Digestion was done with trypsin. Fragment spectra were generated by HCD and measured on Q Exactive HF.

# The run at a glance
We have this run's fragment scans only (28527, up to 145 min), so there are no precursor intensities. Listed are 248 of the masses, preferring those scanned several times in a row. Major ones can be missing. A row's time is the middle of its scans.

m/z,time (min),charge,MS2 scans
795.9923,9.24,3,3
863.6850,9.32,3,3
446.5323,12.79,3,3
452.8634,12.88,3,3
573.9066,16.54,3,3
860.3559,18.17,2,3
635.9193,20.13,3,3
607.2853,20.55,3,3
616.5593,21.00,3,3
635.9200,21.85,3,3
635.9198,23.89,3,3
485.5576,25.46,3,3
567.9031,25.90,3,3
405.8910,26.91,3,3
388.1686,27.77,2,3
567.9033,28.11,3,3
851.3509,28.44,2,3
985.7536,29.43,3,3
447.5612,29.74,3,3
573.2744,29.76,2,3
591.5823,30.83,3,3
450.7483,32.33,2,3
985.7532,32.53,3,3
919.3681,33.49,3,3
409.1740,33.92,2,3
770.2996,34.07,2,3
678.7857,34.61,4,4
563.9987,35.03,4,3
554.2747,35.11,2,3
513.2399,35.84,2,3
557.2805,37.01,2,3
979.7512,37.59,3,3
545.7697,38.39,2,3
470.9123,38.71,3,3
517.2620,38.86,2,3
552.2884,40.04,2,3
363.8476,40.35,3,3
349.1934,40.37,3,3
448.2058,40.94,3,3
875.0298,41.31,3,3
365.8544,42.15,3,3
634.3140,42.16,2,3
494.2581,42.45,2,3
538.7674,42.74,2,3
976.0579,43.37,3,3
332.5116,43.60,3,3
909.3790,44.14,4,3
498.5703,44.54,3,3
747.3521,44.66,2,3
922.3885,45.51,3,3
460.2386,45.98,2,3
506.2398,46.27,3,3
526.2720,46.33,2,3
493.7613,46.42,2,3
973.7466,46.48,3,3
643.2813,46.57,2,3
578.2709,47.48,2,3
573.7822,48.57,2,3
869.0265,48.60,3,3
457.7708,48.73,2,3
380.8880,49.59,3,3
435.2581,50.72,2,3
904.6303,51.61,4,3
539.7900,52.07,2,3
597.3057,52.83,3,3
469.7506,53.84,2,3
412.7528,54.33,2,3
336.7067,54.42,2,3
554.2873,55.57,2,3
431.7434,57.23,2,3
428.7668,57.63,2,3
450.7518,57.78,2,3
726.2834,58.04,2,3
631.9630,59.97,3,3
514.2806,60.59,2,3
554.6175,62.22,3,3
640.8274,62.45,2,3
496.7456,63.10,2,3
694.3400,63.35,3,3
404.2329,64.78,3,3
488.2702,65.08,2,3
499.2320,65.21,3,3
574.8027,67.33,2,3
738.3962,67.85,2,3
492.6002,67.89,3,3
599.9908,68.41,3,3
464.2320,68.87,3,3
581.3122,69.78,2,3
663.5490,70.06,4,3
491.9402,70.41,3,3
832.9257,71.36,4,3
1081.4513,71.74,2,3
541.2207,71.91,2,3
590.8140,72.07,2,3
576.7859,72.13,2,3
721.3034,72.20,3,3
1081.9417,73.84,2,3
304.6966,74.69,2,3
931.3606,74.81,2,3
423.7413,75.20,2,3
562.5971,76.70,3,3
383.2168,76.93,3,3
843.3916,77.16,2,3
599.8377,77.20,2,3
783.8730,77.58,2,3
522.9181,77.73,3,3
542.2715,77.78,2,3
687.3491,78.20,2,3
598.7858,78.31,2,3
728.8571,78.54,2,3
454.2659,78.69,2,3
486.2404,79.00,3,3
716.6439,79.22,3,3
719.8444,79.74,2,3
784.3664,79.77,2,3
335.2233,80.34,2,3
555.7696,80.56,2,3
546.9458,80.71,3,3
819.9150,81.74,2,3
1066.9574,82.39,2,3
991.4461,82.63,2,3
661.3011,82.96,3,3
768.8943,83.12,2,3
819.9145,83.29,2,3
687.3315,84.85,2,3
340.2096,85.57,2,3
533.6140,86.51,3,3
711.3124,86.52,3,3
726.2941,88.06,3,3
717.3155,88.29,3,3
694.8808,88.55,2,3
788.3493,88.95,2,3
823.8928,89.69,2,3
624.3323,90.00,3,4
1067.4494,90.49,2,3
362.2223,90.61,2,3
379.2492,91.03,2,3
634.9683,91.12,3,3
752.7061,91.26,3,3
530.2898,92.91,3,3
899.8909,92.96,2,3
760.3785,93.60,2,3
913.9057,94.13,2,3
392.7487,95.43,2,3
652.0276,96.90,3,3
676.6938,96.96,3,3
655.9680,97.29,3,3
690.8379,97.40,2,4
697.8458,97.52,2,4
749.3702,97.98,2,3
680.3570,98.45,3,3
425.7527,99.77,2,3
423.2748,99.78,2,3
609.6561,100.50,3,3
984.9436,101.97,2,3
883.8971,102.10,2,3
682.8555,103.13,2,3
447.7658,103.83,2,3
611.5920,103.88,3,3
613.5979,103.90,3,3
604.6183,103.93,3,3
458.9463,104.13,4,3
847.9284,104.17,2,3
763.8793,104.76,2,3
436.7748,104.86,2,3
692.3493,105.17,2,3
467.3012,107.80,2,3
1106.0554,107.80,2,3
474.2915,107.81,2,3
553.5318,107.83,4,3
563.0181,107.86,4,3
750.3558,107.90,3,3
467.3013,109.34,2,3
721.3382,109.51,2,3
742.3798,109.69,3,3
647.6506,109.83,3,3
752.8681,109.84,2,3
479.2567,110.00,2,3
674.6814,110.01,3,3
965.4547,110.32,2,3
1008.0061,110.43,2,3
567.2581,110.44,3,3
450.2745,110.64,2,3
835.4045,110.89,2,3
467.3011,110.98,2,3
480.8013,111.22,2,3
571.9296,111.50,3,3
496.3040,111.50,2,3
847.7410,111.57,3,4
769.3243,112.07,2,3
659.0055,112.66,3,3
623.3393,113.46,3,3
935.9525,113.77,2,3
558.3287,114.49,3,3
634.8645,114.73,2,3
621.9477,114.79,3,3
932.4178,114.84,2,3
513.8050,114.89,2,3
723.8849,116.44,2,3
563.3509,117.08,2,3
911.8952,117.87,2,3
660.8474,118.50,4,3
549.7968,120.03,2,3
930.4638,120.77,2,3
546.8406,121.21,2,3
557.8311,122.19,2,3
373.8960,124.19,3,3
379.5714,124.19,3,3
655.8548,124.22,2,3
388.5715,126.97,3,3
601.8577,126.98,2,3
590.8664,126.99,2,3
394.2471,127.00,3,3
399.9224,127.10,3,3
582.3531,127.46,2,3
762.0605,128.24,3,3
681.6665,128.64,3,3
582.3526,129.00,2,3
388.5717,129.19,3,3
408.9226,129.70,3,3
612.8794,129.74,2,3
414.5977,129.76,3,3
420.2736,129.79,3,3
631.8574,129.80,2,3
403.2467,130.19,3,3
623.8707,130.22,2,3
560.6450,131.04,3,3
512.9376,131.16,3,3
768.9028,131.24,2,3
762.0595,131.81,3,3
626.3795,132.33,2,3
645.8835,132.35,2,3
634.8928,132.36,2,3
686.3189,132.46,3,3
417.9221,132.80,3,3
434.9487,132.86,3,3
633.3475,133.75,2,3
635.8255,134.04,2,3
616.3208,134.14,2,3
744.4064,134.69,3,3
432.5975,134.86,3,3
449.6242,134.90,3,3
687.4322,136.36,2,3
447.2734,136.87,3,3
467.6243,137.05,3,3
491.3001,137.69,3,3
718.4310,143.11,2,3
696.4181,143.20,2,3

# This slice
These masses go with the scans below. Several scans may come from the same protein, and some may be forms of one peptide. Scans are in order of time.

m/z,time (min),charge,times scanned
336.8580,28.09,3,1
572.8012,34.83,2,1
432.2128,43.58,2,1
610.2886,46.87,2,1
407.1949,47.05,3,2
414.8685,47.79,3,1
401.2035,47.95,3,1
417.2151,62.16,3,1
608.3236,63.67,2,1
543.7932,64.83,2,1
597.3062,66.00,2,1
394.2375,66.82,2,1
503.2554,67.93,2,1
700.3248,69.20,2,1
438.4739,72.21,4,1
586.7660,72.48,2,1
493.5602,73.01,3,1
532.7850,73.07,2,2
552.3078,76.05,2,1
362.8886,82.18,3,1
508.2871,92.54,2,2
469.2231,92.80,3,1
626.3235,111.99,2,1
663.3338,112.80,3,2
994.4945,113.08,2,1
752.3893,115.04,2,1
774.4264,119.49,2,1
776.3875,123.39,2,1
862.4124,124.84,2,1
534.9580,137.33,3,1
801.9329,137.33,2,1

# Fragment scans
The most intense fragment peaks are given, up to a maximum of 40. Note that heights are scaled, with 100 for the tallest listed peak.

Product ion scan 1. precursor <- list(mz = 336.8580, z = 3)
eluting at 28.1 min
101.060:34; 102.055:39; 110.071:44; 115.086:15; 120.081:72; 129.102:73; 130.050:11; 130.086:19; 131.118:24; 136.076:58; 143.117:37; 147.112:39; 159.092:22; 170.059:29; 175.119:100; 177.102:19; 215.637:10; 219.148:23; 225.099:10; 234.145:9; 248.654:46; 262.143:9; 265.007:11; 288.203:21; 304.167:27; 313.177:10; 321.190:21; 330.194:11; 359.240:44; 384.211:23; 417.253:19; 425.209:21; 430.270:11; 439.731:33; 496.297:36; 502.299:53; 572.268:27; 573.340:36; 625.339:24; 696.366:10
Best candidate: LQAAEHALR [99%]
Ion assignments:
immonium E	102.055
immonium H	110.071
y1	175.119
y4++	248.654
y2	288.203
y5-H2O++	304.167
y5++	313.177
y3	359.240
y7++	384.211
y8-NH3++	439.731
y4	496.297
y5	625.339
y6	696.366

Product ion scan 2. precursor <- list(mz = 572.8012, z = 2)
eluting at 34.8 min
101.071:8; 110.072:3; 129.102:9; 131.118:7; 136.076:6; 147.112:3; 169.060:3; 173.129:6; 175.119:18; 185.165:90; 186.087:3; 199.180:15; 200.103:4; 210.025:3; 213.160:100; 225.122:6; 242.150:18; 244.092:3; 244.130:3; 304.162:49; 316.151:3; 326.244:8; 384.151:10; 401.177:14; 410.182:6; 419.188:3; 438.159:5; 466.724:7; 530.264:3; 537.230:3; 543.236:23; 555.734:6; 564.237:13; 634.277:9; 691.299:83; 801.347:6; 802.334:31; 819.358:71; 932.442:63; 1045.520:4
Best candidate: VLIQGNTDER [99%]
Ion assignments:
immonium Q	101.071
y1	175.119
a2	185.165
internal QG	186.087
b2	213.160
internal IQ	242.150
y2	304.162
b3	326.244
y3-H2O	401.177
y7++	410.182
y3	419.188
y8++	466.724
y5	634.277
y6	691.299
y7-H2O	801.347
y7-NH3	802.334
y7	819.358
y8	932.442
y9	1045.520

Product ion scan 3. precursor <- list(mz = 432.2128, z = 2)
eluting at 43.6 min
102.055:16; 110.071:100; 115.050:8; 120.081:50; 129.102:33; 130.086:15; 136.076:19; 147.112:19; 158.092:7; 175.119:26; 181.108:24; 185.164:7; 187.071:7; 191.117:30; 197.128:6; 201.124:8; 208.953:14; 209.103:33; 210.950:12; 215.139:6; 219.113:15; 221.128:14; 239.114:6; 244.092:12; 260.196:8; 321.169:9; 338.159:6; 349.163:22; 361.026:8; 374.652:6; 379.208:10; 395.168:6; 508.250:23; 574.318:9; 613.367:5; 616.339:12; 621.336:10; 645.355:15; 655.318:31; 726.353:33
Best candidate: HAFFGER [98%]
Ion assignments:
immonium E	102.055
immonium H	110.071
immonium F	120.081
y1-NH3	158.092
y1	175.119
a2	181.108
internal GE	187.071
internal AF-CO	191.117
b2	209.103
internal AF	219.113
b3-H2O	338.159
y4	508.250
y5	655.318
y6	726.353

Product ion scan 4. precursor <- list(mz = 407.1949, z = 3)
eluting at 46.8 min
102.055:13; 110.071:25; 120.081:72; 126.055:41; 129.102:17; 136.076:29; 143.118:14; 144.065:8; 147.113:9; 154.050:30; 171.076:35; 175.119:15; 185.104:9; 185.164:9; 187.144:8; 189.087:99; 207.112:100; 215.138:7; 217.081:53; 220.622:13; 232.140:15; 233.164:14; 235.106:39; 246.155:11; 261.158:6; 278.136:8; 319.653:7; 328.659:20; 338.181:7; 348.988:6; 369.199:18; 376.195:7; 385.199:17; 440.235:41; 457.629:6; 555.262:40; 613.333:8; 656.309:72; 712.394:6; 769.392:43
Best candidate: SESFLTDAHGR [99%]
Ion assignments:
immonium E	102.055
immonium H	110.071
immonium F	120.081
y1	175.119
y3++	185.104
internal LT-CO	187.144
a2	189.087
internal SF-CO	207.112
internal LT	215.138
b2	217.081
y4++	220.622
y2	232.140
internal FL-CO	233.164
internal SF	235.106
internal FL	261.158
y5++	278.136
y6-H2O++	319.653
y6++	328.659
y3	369.199
y7-H2O++	376.195
y7++	385.199
y4	440.235
y5	555.262
y6	656.309
y7	769.392

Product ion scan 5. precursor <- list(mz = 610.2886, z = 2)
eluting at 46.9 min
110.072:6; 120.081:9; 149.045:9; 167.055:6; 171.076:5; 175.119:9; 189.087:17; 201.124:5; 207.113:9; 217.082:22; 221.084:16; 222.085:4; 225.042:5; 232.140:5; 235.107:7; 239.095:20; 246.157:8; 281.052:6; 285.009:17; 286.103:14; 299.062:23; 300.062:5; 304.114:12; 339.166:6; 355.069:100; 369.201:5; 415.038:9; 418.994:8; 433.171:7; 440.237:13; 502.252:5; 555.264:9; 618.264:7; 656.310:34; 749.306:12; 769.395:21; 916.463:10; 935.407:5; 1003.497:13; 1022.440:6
Same neutral mass as scan 4, at another charge and at about the same time. The peaks in common include scan 4's b2, y1, y2, y3, y4, y5, y6 and y7.
Best candidate: SESFLTDAHGR [99%]
Ion assignments:
immonium H	110.072
immonium F	120.081
y1	175.119
a2	189.087
internal SF-CO	207.113
b2	217.082
y2	232.140
internal SF	235.107
b3-H2O	286.103
b3	304.114
y3	369.201
b4-H2O	433.171
y4	440.237
y9++	502.252
y5	555.264
y6	656.310
y7	769.395
y8	916.463
y9	1003.497

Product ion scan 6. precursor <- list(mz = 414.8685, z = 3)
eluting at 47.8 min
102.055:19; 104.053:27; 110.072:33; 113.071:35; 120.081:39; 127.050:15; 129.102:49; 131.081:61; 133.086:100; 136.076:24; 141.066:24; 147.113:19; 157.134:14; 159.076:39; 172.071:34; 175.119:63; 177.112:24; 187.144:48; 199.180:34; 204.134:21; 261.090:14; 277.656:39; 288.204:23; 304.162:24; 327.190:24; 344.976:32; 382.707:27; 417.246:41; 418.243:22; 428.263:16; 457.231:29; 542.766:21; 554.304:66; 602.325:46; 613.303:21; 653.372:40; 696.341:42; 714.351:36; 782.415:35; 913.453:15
Best candidate: GTGNMEVHLER [99%]
Ion assignments:
immonium E	102.055
immonium M	104.053
immonium H	110.072
a2	131.081
b2-H2O	141.066
b2	159.076
internal GN	172.071
y1	175.119
internal ME	261.090
y4++	277.656
y2	304.162
y5++	327.190
y6-H2O++	382.707
y3	417.246
y7++	457.231
y9++	542.766
y4	554.304
y5	653.372
y6	782.415
y7	913.453

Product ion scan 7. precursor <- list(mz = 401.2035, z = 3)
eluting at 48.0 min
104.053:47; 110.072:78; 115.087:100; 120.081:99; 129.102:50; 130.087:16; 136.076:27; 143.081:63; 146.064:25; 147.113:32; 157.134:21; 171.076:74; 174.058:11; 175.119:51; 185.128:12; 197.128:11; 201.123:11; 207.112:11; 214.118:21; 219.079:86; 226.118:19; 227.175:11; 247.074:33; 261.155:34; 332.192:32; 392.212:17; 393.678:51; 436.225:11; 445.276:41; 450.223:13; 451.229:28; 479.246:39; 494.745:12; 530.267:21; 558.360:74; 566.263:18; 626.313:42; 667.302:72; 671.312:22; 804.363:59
Best candidate: AAAAIHTDFER [99%]
Ion assignments:
immonium H	110.072
a2	115.087
immonium F	120.081
b2	143.081
internal AI-CO	157.134
y1	175.119
internal AI	185.128
b3	214.118
y3++	226.118
y6-H2O++	393.678
y7-H2O++	450.223
y3	451.229
y8++	494.745
y9++	530.267
y5	667.302
y6	804.363

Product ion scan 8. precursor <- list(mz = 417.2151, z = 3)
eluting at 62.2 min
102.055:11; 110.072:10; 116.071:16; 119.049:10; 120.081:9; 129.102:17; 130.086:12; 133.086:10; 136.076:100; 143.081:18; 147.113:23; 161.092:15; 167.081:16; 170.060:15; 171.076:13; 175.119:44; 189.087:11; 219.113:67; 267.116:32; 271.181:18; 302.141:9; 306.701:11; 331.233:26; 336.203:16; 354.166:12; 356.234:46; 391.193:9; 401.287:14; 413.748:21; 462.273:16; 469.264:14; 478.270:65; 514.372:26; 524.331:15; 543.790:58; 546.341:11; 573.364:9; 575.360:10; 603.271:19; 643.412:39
Best candidate: YMEDVAPLRR [99%]
Ion assignments:
immonium E	102.055
immonium Y	136.076
y1	175.119
a2	267.116
y4++	271.181
y5++	306.701
y6++	356.234
y7++	413.748
y8-H2O++	469.264
y8++	478.270
y4-NH3	524.331
y9++	543.790
Probably mixed in: HVVPIVPDESR, 3+, precursor 416.56. Ions: b3 336.203, y3 391.193, b5 546.341, y5 603.271

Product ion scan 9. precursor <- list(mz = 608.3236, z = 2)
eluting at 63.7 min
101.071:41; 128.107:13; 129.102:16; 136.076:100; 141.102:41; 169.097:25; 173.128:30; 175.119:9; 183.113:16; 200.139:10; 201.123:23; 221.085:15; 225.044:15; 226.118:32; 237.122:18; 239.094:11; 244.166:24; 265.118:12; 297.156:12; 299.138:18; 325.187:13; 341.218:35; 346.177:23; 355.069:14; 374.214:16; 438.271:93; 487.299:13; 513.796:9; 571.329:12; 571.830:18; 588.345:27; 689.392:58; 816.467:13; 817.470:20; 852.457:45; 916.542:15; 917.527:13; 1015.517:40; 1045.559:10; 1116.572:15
Best candidate: VTYYTTIAGAR [99%]
Ion assignments:
immonium Y	136.076
a2	173.128
y1	175.119
b2-H2O	183.113
b2	201.123
internal TY-CO	237.122
internal TY	265.118
b3-H2O	346.177
y4	374.214
y5	487.299
y6	588.345
y7	689.392
y8	852.457
y9	1015.517
y10	1116.572

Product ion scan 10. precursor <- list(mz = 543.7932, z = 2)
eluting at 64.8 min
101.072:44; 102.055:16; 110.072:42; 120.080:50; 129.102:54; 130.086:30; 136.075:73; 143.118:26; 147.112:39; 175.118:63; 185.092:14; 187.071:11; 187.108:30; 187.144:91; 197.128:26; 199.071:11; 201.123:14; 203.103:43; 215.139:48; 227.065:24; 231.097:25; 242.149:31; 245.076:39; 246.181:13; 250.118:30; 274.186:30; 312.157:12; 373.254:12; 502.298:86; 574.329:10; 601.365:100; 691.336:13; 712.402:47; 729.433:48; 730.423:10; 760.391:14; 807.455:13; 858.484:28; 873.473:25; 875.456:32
Best candidate: EDLQVEVVR [99%]
Ion assignments:
immonium Q	101.072
a1	102.055
y1	175.118
b2-H2O	227.065
b2	245.076
y2	274.186
y3	373.254
y4	502.298
y5	601.365
y6-NH3	712.402

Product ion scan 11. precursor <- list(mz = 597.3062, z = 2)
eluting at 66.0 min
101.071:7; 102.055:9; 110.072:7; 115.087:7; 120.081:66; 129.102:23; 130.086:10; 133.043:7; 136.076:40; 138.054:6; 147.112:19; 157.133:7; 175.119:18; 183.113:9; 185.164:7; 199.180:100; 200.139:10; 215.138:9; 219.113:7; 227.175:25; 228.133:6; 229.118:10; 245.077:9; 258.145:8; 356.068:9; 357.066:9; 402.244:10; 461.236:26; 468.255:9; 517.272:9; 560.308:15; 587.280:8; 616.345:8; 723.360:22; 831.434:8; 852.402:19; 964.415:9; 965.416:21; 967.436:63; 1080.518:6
Best candidate: LLDEYVGQEK [99%]
Ion assignments:
immonium Q	101.071
immonium E	102.055
y1-H2O	129.102
y1-NH3	130.086
immonium Y	136.076
y1	147.112
a2	199.180
b2	227.175
internal LD	229.118
internal DE	245.077
y2-H2O	258.145
y4	461.236
y5	560.308
y6	723.360
y7	852.402
y8	967.436
y9	1080.518

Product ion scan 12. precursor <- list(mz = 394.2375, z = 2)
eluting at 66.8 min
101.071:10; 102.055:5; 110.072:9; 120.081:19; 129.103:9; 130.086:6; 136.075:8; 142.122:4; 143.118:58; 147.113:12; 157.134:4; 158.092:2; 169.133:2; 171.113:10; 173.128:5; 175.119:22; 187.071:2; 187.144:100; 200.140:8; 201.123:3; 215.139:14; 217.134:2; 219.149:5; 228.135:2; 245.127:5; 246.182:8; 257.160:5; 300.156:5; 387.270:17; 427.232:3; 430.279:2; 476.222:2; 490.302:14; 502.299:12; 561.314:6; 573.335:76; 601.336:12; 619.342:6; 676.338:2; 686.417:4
Best candidate: TLADIVR [99%]
Ion assignments:
y1-NH3	158.092
y1	175.119
internal AD	187.071
a2	187.144
b2	215.139
y2-NH3	257.160
internal LAD	300.156
y3	387.270
y4	502.299
y5	573.335
y6	686.417

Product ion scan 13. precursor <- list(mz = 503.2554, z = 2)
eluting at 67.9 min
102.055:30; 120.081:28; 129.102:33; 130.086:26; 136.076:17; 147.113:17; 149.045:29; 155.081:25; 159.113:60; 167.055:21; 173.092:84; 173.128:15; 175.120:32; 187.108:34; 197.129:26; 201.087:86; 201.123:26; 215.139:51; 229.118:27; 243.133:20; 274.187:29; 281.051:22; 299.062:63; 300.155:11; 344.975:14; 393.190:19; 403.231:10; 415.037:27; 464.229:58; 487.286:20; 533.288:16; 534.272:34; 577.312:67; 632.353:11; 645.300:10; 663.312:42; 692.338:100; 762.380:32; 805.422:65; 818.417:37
Best candidate: AEIDLAMSR [99%]
Ion assignments:
immonium E	102.055
a2	173.092
y1	175.120
b2	201.087
internal DLA	300.155
y3	393.190
y4	464.229
y5	577.312
y6	692.338
y7	805.422

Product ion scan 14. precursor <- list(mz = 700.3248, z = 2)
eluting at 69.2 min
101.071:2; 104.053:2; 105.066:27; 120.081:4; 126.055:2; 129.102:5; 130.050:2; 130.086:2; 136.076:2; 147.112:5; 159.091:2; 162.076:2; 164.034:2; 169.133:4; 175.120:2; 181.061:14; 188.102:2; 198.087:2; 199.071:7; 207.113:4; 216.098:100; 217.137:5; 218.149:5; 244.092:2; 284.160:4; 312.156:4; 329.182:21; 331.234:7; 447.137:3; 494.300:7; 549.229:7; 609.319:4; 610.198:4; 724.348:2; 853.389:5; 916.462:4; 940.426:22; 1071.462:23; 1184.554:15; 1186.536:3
Best candidate: SQIMSEDDYLAK [99%]
Ion assignments:
immonium Q	101.071
immonium M	104.053
y1-H2O	129.102
y1-NH3	130.086
immonium Y	136.076
y1	147.112
a2	188.102
b2-H2O	198.087
b2-NH3	199.071
b2	216.098
y2	218.149
b3-NH3	312.156
b3	329.182
y3	331.234
internal SEDD	447.137
y4	494.300
y5	609.319
y6	724.348
y7	853.389
y8	940.426
y9	1071.462
y10	1184.554

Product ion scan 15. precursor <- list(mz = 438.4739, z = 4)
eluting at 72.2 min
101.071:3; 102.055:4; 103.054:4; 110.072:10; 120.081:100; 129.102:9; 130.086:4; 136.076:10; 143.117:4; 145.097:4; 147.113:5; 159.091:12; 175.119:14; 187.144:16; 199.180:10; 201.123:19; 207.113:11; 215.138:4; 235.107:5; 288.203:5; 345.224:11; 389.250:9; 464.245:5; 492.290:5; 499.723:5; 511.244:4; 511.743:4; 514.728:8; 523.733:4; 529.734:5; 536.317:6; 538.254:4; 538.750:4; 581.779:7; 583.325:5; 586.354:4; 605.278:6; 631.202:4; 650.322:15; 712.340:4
Best candidate: VDITLSTHDAN(+0.98)GLTHR [60%]
Ion assignments:
immonium H	110.072
y1	175.119
y3++	207.113
y9++	511.244
y9++ iso1	511.743
y5	583.325
y11++	605.278
y13++	712.340

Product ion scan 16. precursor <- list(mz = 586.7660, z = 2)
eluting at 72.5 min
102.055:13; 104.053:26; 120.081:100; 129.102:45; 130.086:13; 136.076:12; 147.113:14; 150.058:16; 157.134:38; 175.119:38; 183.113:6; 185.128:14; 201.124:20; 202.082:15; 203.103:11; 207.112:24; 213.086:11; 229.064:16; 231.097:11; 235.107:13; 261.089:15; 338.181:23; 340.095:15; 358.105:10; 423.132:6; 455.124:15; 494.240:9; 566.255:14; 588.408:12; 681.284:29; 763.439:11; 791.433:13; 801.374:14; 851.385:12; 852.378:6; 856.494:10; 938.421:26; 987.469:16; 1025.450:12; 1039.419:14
Best candidate: FSSGIDEFDR [99%]
Ion assignments:
immonium E	102.055
immonium F	120.081
y1	175.119
a2	207.112
b2	235.107
y4	566.255
y5	681.284
y7	851.385
y8	938.421
y9	1025.450

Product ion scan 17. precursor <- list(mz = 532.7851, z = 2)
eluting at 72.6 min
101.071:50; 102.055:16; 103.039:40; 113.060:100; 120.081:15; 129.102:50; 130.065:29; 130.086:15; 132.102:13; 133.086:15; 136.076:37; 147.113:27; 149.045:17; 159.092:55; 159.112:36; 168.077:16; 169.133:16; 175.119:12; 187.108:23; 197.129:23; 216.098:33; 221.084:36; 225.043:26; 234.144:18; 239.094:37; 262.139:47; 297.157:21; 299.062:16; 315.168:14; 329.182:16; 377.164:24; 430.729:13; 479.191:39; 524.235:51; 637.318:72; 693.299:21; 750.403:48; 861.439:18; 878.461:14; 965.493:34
Best candidate: VSQILFDDK [99%]
Ion assignments:
immonium Q	101.071
immonium F	120.081
y1-H2O	129.102
y1-NH3	130.086
y1	147.113
a2	159.112
b2	187.108
y2	262.139
b3-H2O	297.157
b3	315.168
internal SQI	329.182
y3	377.164
y7-H2O++	430.729
y4	524.235
y5	637.318
y6	750.403
y7-NH3	861.439
y7	878.461
y8	965.493

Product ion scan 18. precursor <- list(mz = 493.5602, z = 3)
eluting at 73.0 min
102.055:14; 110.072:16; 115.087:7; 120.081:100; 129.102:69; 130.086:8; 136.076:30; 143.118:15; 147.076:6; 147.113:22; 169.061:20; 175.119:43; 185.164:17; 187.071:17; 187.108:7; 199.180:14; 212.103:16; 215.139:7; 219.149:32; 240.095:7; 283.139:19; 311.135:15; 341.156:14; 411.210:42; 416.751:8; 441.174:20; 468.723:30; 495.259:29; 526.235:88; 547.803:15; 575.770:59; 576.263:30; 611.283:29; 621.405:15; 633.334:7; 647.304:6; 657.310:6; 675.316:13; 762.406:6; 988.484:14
Best candidate: EGAAVDDFMRPDR [99%]
Ion assignments:
a1	102.055
immonium F	120.081
b2-H2O	169.061
y1	175.119
b2	187.071
b3-H2O	240.095
b4-H2O	311.135
y6++	411.210
y7++	468.723
y8++	526.235
y9++	575.770
y10++	611.283
y5-NH3	657.310
y12++	675.316

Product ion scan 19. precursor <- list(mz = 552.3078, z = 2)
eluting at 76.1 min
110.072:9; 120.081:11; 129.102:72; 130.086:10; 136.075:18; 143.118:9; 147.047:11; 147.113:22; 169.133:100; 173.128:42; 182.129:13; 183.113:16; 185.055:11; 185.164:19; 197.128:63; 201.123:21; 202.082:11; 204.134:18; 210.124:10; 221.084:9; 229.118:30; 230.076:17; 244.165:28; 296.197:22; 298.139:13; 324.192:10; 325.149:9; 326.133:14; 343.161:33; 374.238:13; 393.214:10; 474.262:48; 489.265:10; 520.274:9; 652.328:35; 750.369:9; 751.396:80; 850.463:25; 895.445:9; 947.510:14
Best candidate: GVPVVYDGIGK [99%]
Ion assignments:
a2	129.102
y1-NH3	130.086
immonium Y	136.075
y1	147.113
y2	204.134
internal VPV	296.197
internal DGIG	343.161
y4	374.238
y9++	474.262
y5	489.265
y6	652.328
y7	751.396
y8	850.463
y9	947.510

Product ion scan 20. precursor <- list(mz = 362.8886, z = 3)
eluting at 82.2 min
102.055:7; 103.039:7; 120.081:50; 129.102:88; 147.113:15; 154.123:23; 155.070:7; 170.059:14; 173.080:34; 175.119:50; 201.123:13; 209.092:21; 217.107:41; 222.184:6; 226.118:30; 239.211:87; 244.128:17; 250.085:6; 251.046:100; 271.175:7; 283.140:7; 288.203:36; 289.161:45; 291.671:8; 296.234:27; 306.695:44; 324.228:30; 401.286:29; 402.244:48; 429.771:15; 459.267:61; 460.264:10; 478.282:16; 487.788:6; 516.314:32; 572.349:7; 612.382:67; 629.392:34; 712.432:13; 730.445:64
Best candidate: IDKTIDILR [99%]
Ion assignments:
y1	175.119
a2	201.123
y2-NH3	271.175
y2	288.203
y3	401.286
y7++	429.771
y8-H2O++	478.282
y4	516.314
y5	629.392
y6-H2O	712.432
y6	730.445

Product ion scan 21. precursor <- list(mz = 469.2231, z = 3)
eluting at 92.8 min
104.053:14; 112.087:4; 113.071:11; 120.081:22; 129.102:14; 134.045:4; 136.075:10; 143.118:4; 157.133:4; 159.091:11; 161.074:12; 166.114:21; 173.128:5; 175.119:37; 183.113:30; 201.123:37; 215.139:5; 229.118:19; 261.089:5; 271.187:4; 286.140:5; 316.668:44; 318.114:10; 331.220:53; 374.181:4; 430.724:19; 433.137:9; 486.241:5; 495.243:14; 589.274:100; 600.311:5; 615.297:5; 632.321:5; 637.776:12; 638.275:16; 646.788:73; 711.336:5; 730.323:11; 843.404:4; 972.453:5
Best candidate: LDGMELDWDRR [99%]
Ion assignments:
immonium M	104.053
immonium R-NH3	112.087
immonium W	159.091
y2++	166.114
y1	175.119
a2	201.123
b2	229.118
internal ME	261.089
b3	286.140
y4++	316.668
internal GME	318.114
y2	331.220
y5++	374.181
y6++	430.724
internal DGME	433.137
y7-H2O++	486.241
y7++	495.243
y9++	589.274
y4-NH3	615.297
y4	632.321
y10-H2O++	637.776
y10-NH3++	638.275
y10++	646.788
y5-NH3	730.323
y6-NH3	843.404
y7-NH3	972.453

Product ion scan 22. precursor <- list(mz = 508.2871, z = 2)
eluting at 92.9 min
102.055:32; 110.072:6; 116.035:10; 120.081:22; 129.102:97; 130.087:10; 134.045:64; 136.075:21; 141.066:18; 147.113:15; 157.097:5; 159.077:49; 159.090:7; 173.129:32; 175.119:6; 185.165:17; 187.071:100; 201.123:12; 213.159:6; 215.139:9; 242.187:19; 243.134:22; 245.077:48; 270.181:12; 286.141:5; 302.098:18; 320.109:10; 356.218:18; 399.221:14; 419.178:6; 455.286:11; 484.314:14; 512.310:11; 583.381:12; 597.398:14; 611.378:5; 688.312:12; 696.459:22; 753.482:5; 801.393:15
Best candidate: IKLELVGED [99%]
Ion assignments:
immonium E	102.055
y1-H2O	116.035
y1	134.045
b2	242.187
y2-H2O	245.077
internal LVG	270.181
internal VGE	286.141
y3-H2O	302.098
y3	320.109
internal LEL	356.218
internal ELVG	399.221
y4	419.178
internal LELV	455.286
b4	484.314
b5	597.398
b7	753.482

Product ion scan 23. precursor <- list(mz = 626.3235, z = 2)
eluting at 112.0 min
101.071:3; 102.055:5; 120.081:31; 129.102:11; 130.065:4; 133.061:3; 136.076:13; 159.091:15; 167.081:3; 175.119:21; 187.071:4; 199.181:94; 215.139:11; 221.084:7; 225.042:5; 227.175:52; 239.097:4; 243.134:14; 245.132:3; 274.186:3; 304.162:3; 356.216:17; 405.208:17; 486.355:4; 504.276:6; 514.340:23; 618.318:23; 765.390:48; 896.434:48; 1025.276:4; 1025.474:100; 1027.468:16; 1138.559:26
Best candidate: ILEMFNVTER [99%]
Ion assignments:
immonium E	102.055
immonium F	120.081
y1	175.119
a2	199.181
internal LE-CO	215.139
b2	227.175
internal LE	243.134
y2	304.162
b3	356.216
y3	405.208
y4	504.276
y5	618.318
y6	765.390
y7	896.434
y8	1025.474
y9	1138.559

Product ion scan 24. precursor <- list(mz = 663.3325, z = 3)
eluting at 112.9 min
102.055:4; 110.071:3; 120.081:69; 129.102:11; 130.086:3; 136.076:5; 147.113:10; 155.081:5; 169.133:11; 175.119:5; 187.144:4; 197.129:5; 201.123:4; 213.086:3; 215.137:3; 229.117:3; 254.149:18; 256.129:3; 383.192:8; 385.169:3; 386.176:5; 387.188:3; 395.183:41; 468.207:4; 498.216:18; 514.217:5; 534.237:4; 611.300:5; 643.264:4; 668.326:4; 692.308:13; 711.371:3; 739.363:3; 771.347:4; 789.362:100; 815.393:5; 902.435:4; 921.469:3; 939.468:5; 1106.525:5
Best candidate: ATVPVGEDIGFLPGTEEEK [90%]
Ion assignments:
immonium E	102.055
immonium F	120.081
y1-H2O	129.102
y1-NH3	130.086
y1	147.113
b2-H2O	155.081
internal VP-CO	169.133
internal VP	197.129
internal TV	201.123
internal DI	229.117
b3-H2O	254.149
internal PGT	256.129
internal PVGE	383.192
internal PGTE	385.169
y7-H2O++	386.176
y3-H2O	387.188
y7++	395.183
internal PVGED	498.216
y4	534.237
internal PVGEDI	611.300
y6	692.308
y7-H2O	771.347
y7	789.362
y8	902.435
b10-H2O	921.469
b10	939.468
y10	1106.525

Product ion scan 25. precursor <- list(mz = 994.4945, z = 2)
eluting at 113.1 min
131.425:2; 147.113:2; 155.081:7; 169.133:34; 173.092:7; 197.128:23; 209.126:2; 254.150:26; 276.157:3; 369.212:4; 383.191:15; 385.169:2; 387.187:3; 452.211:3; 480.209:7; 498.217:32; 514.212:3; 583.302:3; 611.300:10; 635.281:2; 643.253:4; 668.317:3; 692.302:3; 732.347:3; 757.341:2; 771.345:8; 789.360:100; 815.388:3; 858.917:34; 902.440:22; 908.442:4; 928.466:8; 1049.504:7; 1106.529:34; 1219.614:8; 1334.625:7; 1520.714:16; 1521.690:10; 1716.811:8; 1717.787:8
Same neutral mass as scan 24, in a different charge state and at about the same time. Recurring here: that scan's y1, y6, y7, y8 and y10.
Best candidate: ATVPVGEDIGFLPGTEEEK [99%]
Ion assignments:
y1	147.113
b2-H2O	155.081
internal VP-CO	169.133
b2	173.092
internal VP	197.128
b3-H2O	254.150
y2	276.157
b4	369.212
internal PVGE	383.191
internal PGTE	385.169
y3-H2O	387.187
internal PVGED	498.217
internal PGTEE	514.212
internal PVGEDI	611.300
y5	635.281
internal PGTEEE	643.253
y6	692.302
y13++	732.347
y7-H2O	771.345
y7	789.360
y16++	858.917
y8	902.440
y17++	908.442
y9	1049.504
y10	1106.529
y11	1219.614
y12	1334.625
y14	1520.714
y16	1716.811

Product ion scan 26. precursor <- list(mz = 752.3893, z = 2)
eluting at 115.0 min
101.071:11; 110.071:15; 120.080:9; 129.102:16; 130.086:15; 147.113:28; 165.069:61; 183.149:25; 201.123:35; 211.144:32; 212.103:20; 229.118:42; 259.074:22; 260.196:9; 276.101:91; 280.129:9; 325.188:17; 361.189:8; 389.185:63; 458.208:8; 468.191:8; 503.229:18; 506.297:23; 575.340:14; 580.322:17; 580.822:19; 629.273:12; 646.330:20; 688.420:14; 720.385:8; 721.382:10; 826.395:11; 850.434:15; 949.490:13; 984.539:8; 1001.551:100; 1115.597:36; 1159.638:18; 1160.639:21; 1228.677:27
Best candidate: M(+15.99)QLNPSEISDLIK [99%]
Ion assignments:
immonium Q	101.071
y1-H2O	129.102
y1-NH3	130.086
y1	147.113
internal IS	201.123
b2-CH4SO	212.103
internal DL	229.118
b2-NH3	259.074
y2	260.196
b2	276.101
b3-CH4SO	325.188
a3	361.189
b3	389.185
b4	503.229
y5	575.340
internal PSEISD	629.273
y6	688.420
p-CH4SO++	720.385
y9	1001.551
y10	1115.597
y11	1228.677

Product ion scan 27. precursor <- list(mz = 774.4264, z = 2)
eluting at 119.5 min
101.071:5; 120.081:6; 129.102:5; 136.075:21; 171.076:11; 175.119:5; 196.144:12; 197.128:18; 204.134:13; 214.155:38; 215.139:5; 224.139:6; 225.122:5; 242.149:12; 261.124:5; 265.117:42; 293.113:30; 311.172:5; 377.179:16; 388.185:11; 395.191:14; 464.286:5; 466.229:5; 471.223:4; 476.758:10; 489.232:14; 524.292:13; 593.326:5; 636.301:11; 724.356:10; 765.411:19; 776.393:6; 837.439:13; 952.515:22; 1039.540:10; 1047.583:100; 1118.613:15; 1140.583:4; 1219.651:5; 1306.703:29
Best candidate: QLSTAPLLAETFTR [99%]
Ion assignments:
a1	101.071
immonium F	120.081
y1	175.119
a2	214.155
b2-H2O	224.139
b2-NH3	225.122
b2	242.149
b3-H2O	311.172
y4	524.292
y5-NH3	636.301
y6	724.356
p-H2O++	765.411
y7	837.439
y9	1047.583
y10	1118.613
y11	1219.651
y12	1306.703

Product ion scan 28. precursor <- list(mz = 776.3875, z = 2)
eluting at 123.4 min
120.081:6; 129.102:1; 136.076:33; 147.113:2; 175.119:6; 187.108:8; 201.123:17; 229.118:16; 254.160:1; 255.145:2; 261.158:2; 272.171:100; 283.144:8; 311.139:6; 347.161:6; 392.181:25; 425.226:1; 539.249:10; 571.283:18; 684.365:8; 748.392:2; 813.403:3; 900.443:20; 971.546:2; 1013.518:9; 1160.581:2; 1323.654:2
Best candidate: DIYFISELPSDPR [99%]
Ion assignments:
immonium F	120.081
immonium Y	136.076
y1	175.119
a2	201.123
b2	229.118
y2-H2O	254.160
y2-NH3	255.145
internal FI	261.158
y2	272.171
internal YF-CO	283.144
internal YF	311.139
b3	392.181
b4	539.249
y5	571.283
y6	684.365
y7	813.403
y8	900.443
y9	1013.518
y10	1160.581
y11	1323.654

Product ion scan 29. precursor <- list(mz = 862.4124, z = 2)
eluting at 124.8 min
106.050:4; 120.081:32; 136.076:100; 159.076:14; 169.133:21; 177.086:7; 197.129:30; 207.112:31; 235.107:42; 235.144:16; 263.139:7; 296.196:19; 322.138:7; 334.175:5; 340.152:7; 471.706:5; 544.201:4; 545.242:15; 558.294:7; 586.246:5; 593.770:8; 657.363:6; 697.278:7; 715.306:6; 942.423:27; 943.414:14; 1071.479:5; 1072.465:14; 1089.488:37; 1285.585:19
Best candidate: LGANDDQLDFPVVYAS [90%]
Ion assignments:
y1	106.050
immonium F	120.081
immonium Y	136.076
y2-H2O	159.076
internal PV-CO	169.133
y2	177.086
internal PV	197.129
internal YA-CO	207.112
internal YA	235.107
internal VY-CO	235.144
internal VY	263.139
internal PVV	296.196
y3-H2O	322.138
internal VYA	334.175
y3	340.152
b6	586.246
b7-NH3	697.278
b9	942.423
b10-H2O	1071.479
b10-NH3	1072.465
b10	1089.488
b12	1285.585

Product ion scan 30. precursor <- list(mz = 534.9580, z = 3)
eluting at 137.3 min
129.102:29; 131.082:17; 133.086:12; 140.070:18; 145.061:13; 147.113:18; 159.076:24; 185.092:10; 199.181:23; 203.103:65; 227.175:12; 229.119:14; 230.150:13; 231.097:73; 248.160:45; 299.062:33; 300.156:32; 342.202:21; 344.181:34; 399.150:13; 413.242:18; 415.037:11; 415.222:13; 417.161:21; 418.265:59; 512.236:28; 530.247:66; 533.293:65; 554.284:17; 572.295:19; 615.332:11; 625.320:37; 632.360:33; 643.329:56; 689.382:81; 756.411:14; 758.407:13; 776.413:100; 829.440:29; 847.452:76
Best candidate: TELIDAIASGVDGLTK [99%]
Ion assignments:
y1-H2O	129.102
internal AS-CO	131.082
internal SG	145.061
y1	147.113
internal AS	159.076
internal LI-CO	199.181
a2	203.103
internal LI	227.175
internal ID	229.119
y2-H2O	230.150
b2	231.097
y2	248.160
internal IDA	300.156
internal LID	342.202
b3	344.181
internal LIDA	413.242
y9-H2O++	415.222
y4	418.265
y5	533.293
b5-H2O	554.284
b5	572.295
y6-NH3	615.332
b6-H2O	625.320
y6	632.360
b6	643.329
y7	689.382
b7	756.411
y8-H2O	758.407
y8	776.413
y9-H2O	829.440
y9	847.452

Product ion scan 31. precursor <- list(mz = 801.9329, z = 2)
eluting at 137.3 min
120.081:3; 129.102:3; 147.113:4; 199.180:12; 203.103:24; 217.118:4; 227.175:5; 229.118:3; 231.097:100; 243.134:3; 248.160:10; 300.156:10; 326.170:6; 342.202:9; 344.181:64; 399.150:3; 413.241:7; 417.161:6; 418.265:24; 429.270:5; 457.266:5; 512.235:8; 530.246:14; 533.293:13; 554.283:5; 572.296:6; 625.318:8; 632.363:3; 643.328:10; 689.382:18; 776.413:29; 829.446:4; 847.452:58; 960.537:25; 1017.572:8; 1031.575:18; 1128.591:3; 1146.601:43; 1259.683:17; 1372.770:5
Same neutral mass as scan 30, at another charge and at about the same time. Recurring here: scan 30's y1, y2, y4, y5, y6, y7, y8 and y9.
Best candidate: TELIDAIASGVDGLTK [99%]
Ion assignments:
y1-H2O	129.102
y1	147.113
internal LI-CO	199.180
a2	203.103
internal LI	227.175
internal ID	229.118
b2	231.097
internal EL	243.134
y2	248.160
internal IDA	300.156
b3-H2O	326.170
internal LID	342.202
b3	344.181
internal LIDA	413.241
y4	418.265
a4	429.270
b4	457.266
y5	533.293
b5-H2O	554.283
b5	572.296
b6-H2O	625.318
y6	632.363
b6	643.328
y7	689.382
y8	776.413
y9-H2O	829.446
y9	847.452
y10	960.537
y11	1031.575
y12-H2O	1128.591
y12	1146.601
y13	1259.683
y14	1372.770

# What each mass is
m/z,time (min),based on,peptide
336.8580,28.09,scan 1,LQAAEHALR
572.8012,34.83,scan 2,VLIQGNTDER
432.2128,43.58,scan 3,HAFFGER
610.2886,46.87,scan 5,SESFLTDAHGR
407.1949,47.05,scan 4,SESFLTDAHGR
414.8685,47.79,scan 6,GTGNMEVHLER
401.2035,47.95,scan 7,AAAAIHTDFER
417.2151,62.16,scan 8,YMEDVAPLRR
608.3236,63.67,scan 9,VTYYTTIAGAR
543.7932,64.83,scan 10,EDLQVEVVR
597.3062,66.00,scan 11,LLDEYVGQEK
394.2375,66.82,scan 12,TLADIVR
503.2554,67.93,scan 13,AEIDLAMSR
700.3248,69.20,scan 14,SQIMSEDDYLAK
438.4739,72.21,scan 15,VDITLSTHDAN(+0.98)GLTHR (uncertain)
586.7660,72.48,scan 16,FSSGIDEFDR
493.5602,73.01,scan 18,EGAAVDDFMRPDR
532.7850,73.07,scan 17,VSQILFDDK
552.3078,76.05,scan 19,GVPVVYDGIGK
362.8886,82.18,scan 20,IDKTIDILR
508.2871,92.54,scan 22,IKLELVGED
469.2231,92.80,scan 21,LDGMELDWDRR
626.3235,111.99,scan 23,ILEMFNVTER
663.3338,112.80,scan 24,ATVPVGEDIGFLPGTEEEK
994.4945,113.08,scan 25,ATVPVGEDIGFLPGTEEEK
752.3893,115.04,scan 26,M(+15.99)QLNPSEISDLIK
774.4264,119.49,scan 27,QLSTAPLLAETFTR
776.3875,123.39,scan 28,DIYFISELPSDPR
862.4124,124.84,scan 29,LGANDDQLDFPVVYAS
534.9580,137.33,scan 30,TELIDAIASGVDGLTK
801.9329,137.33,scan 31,TELIDAIASGVDGLTK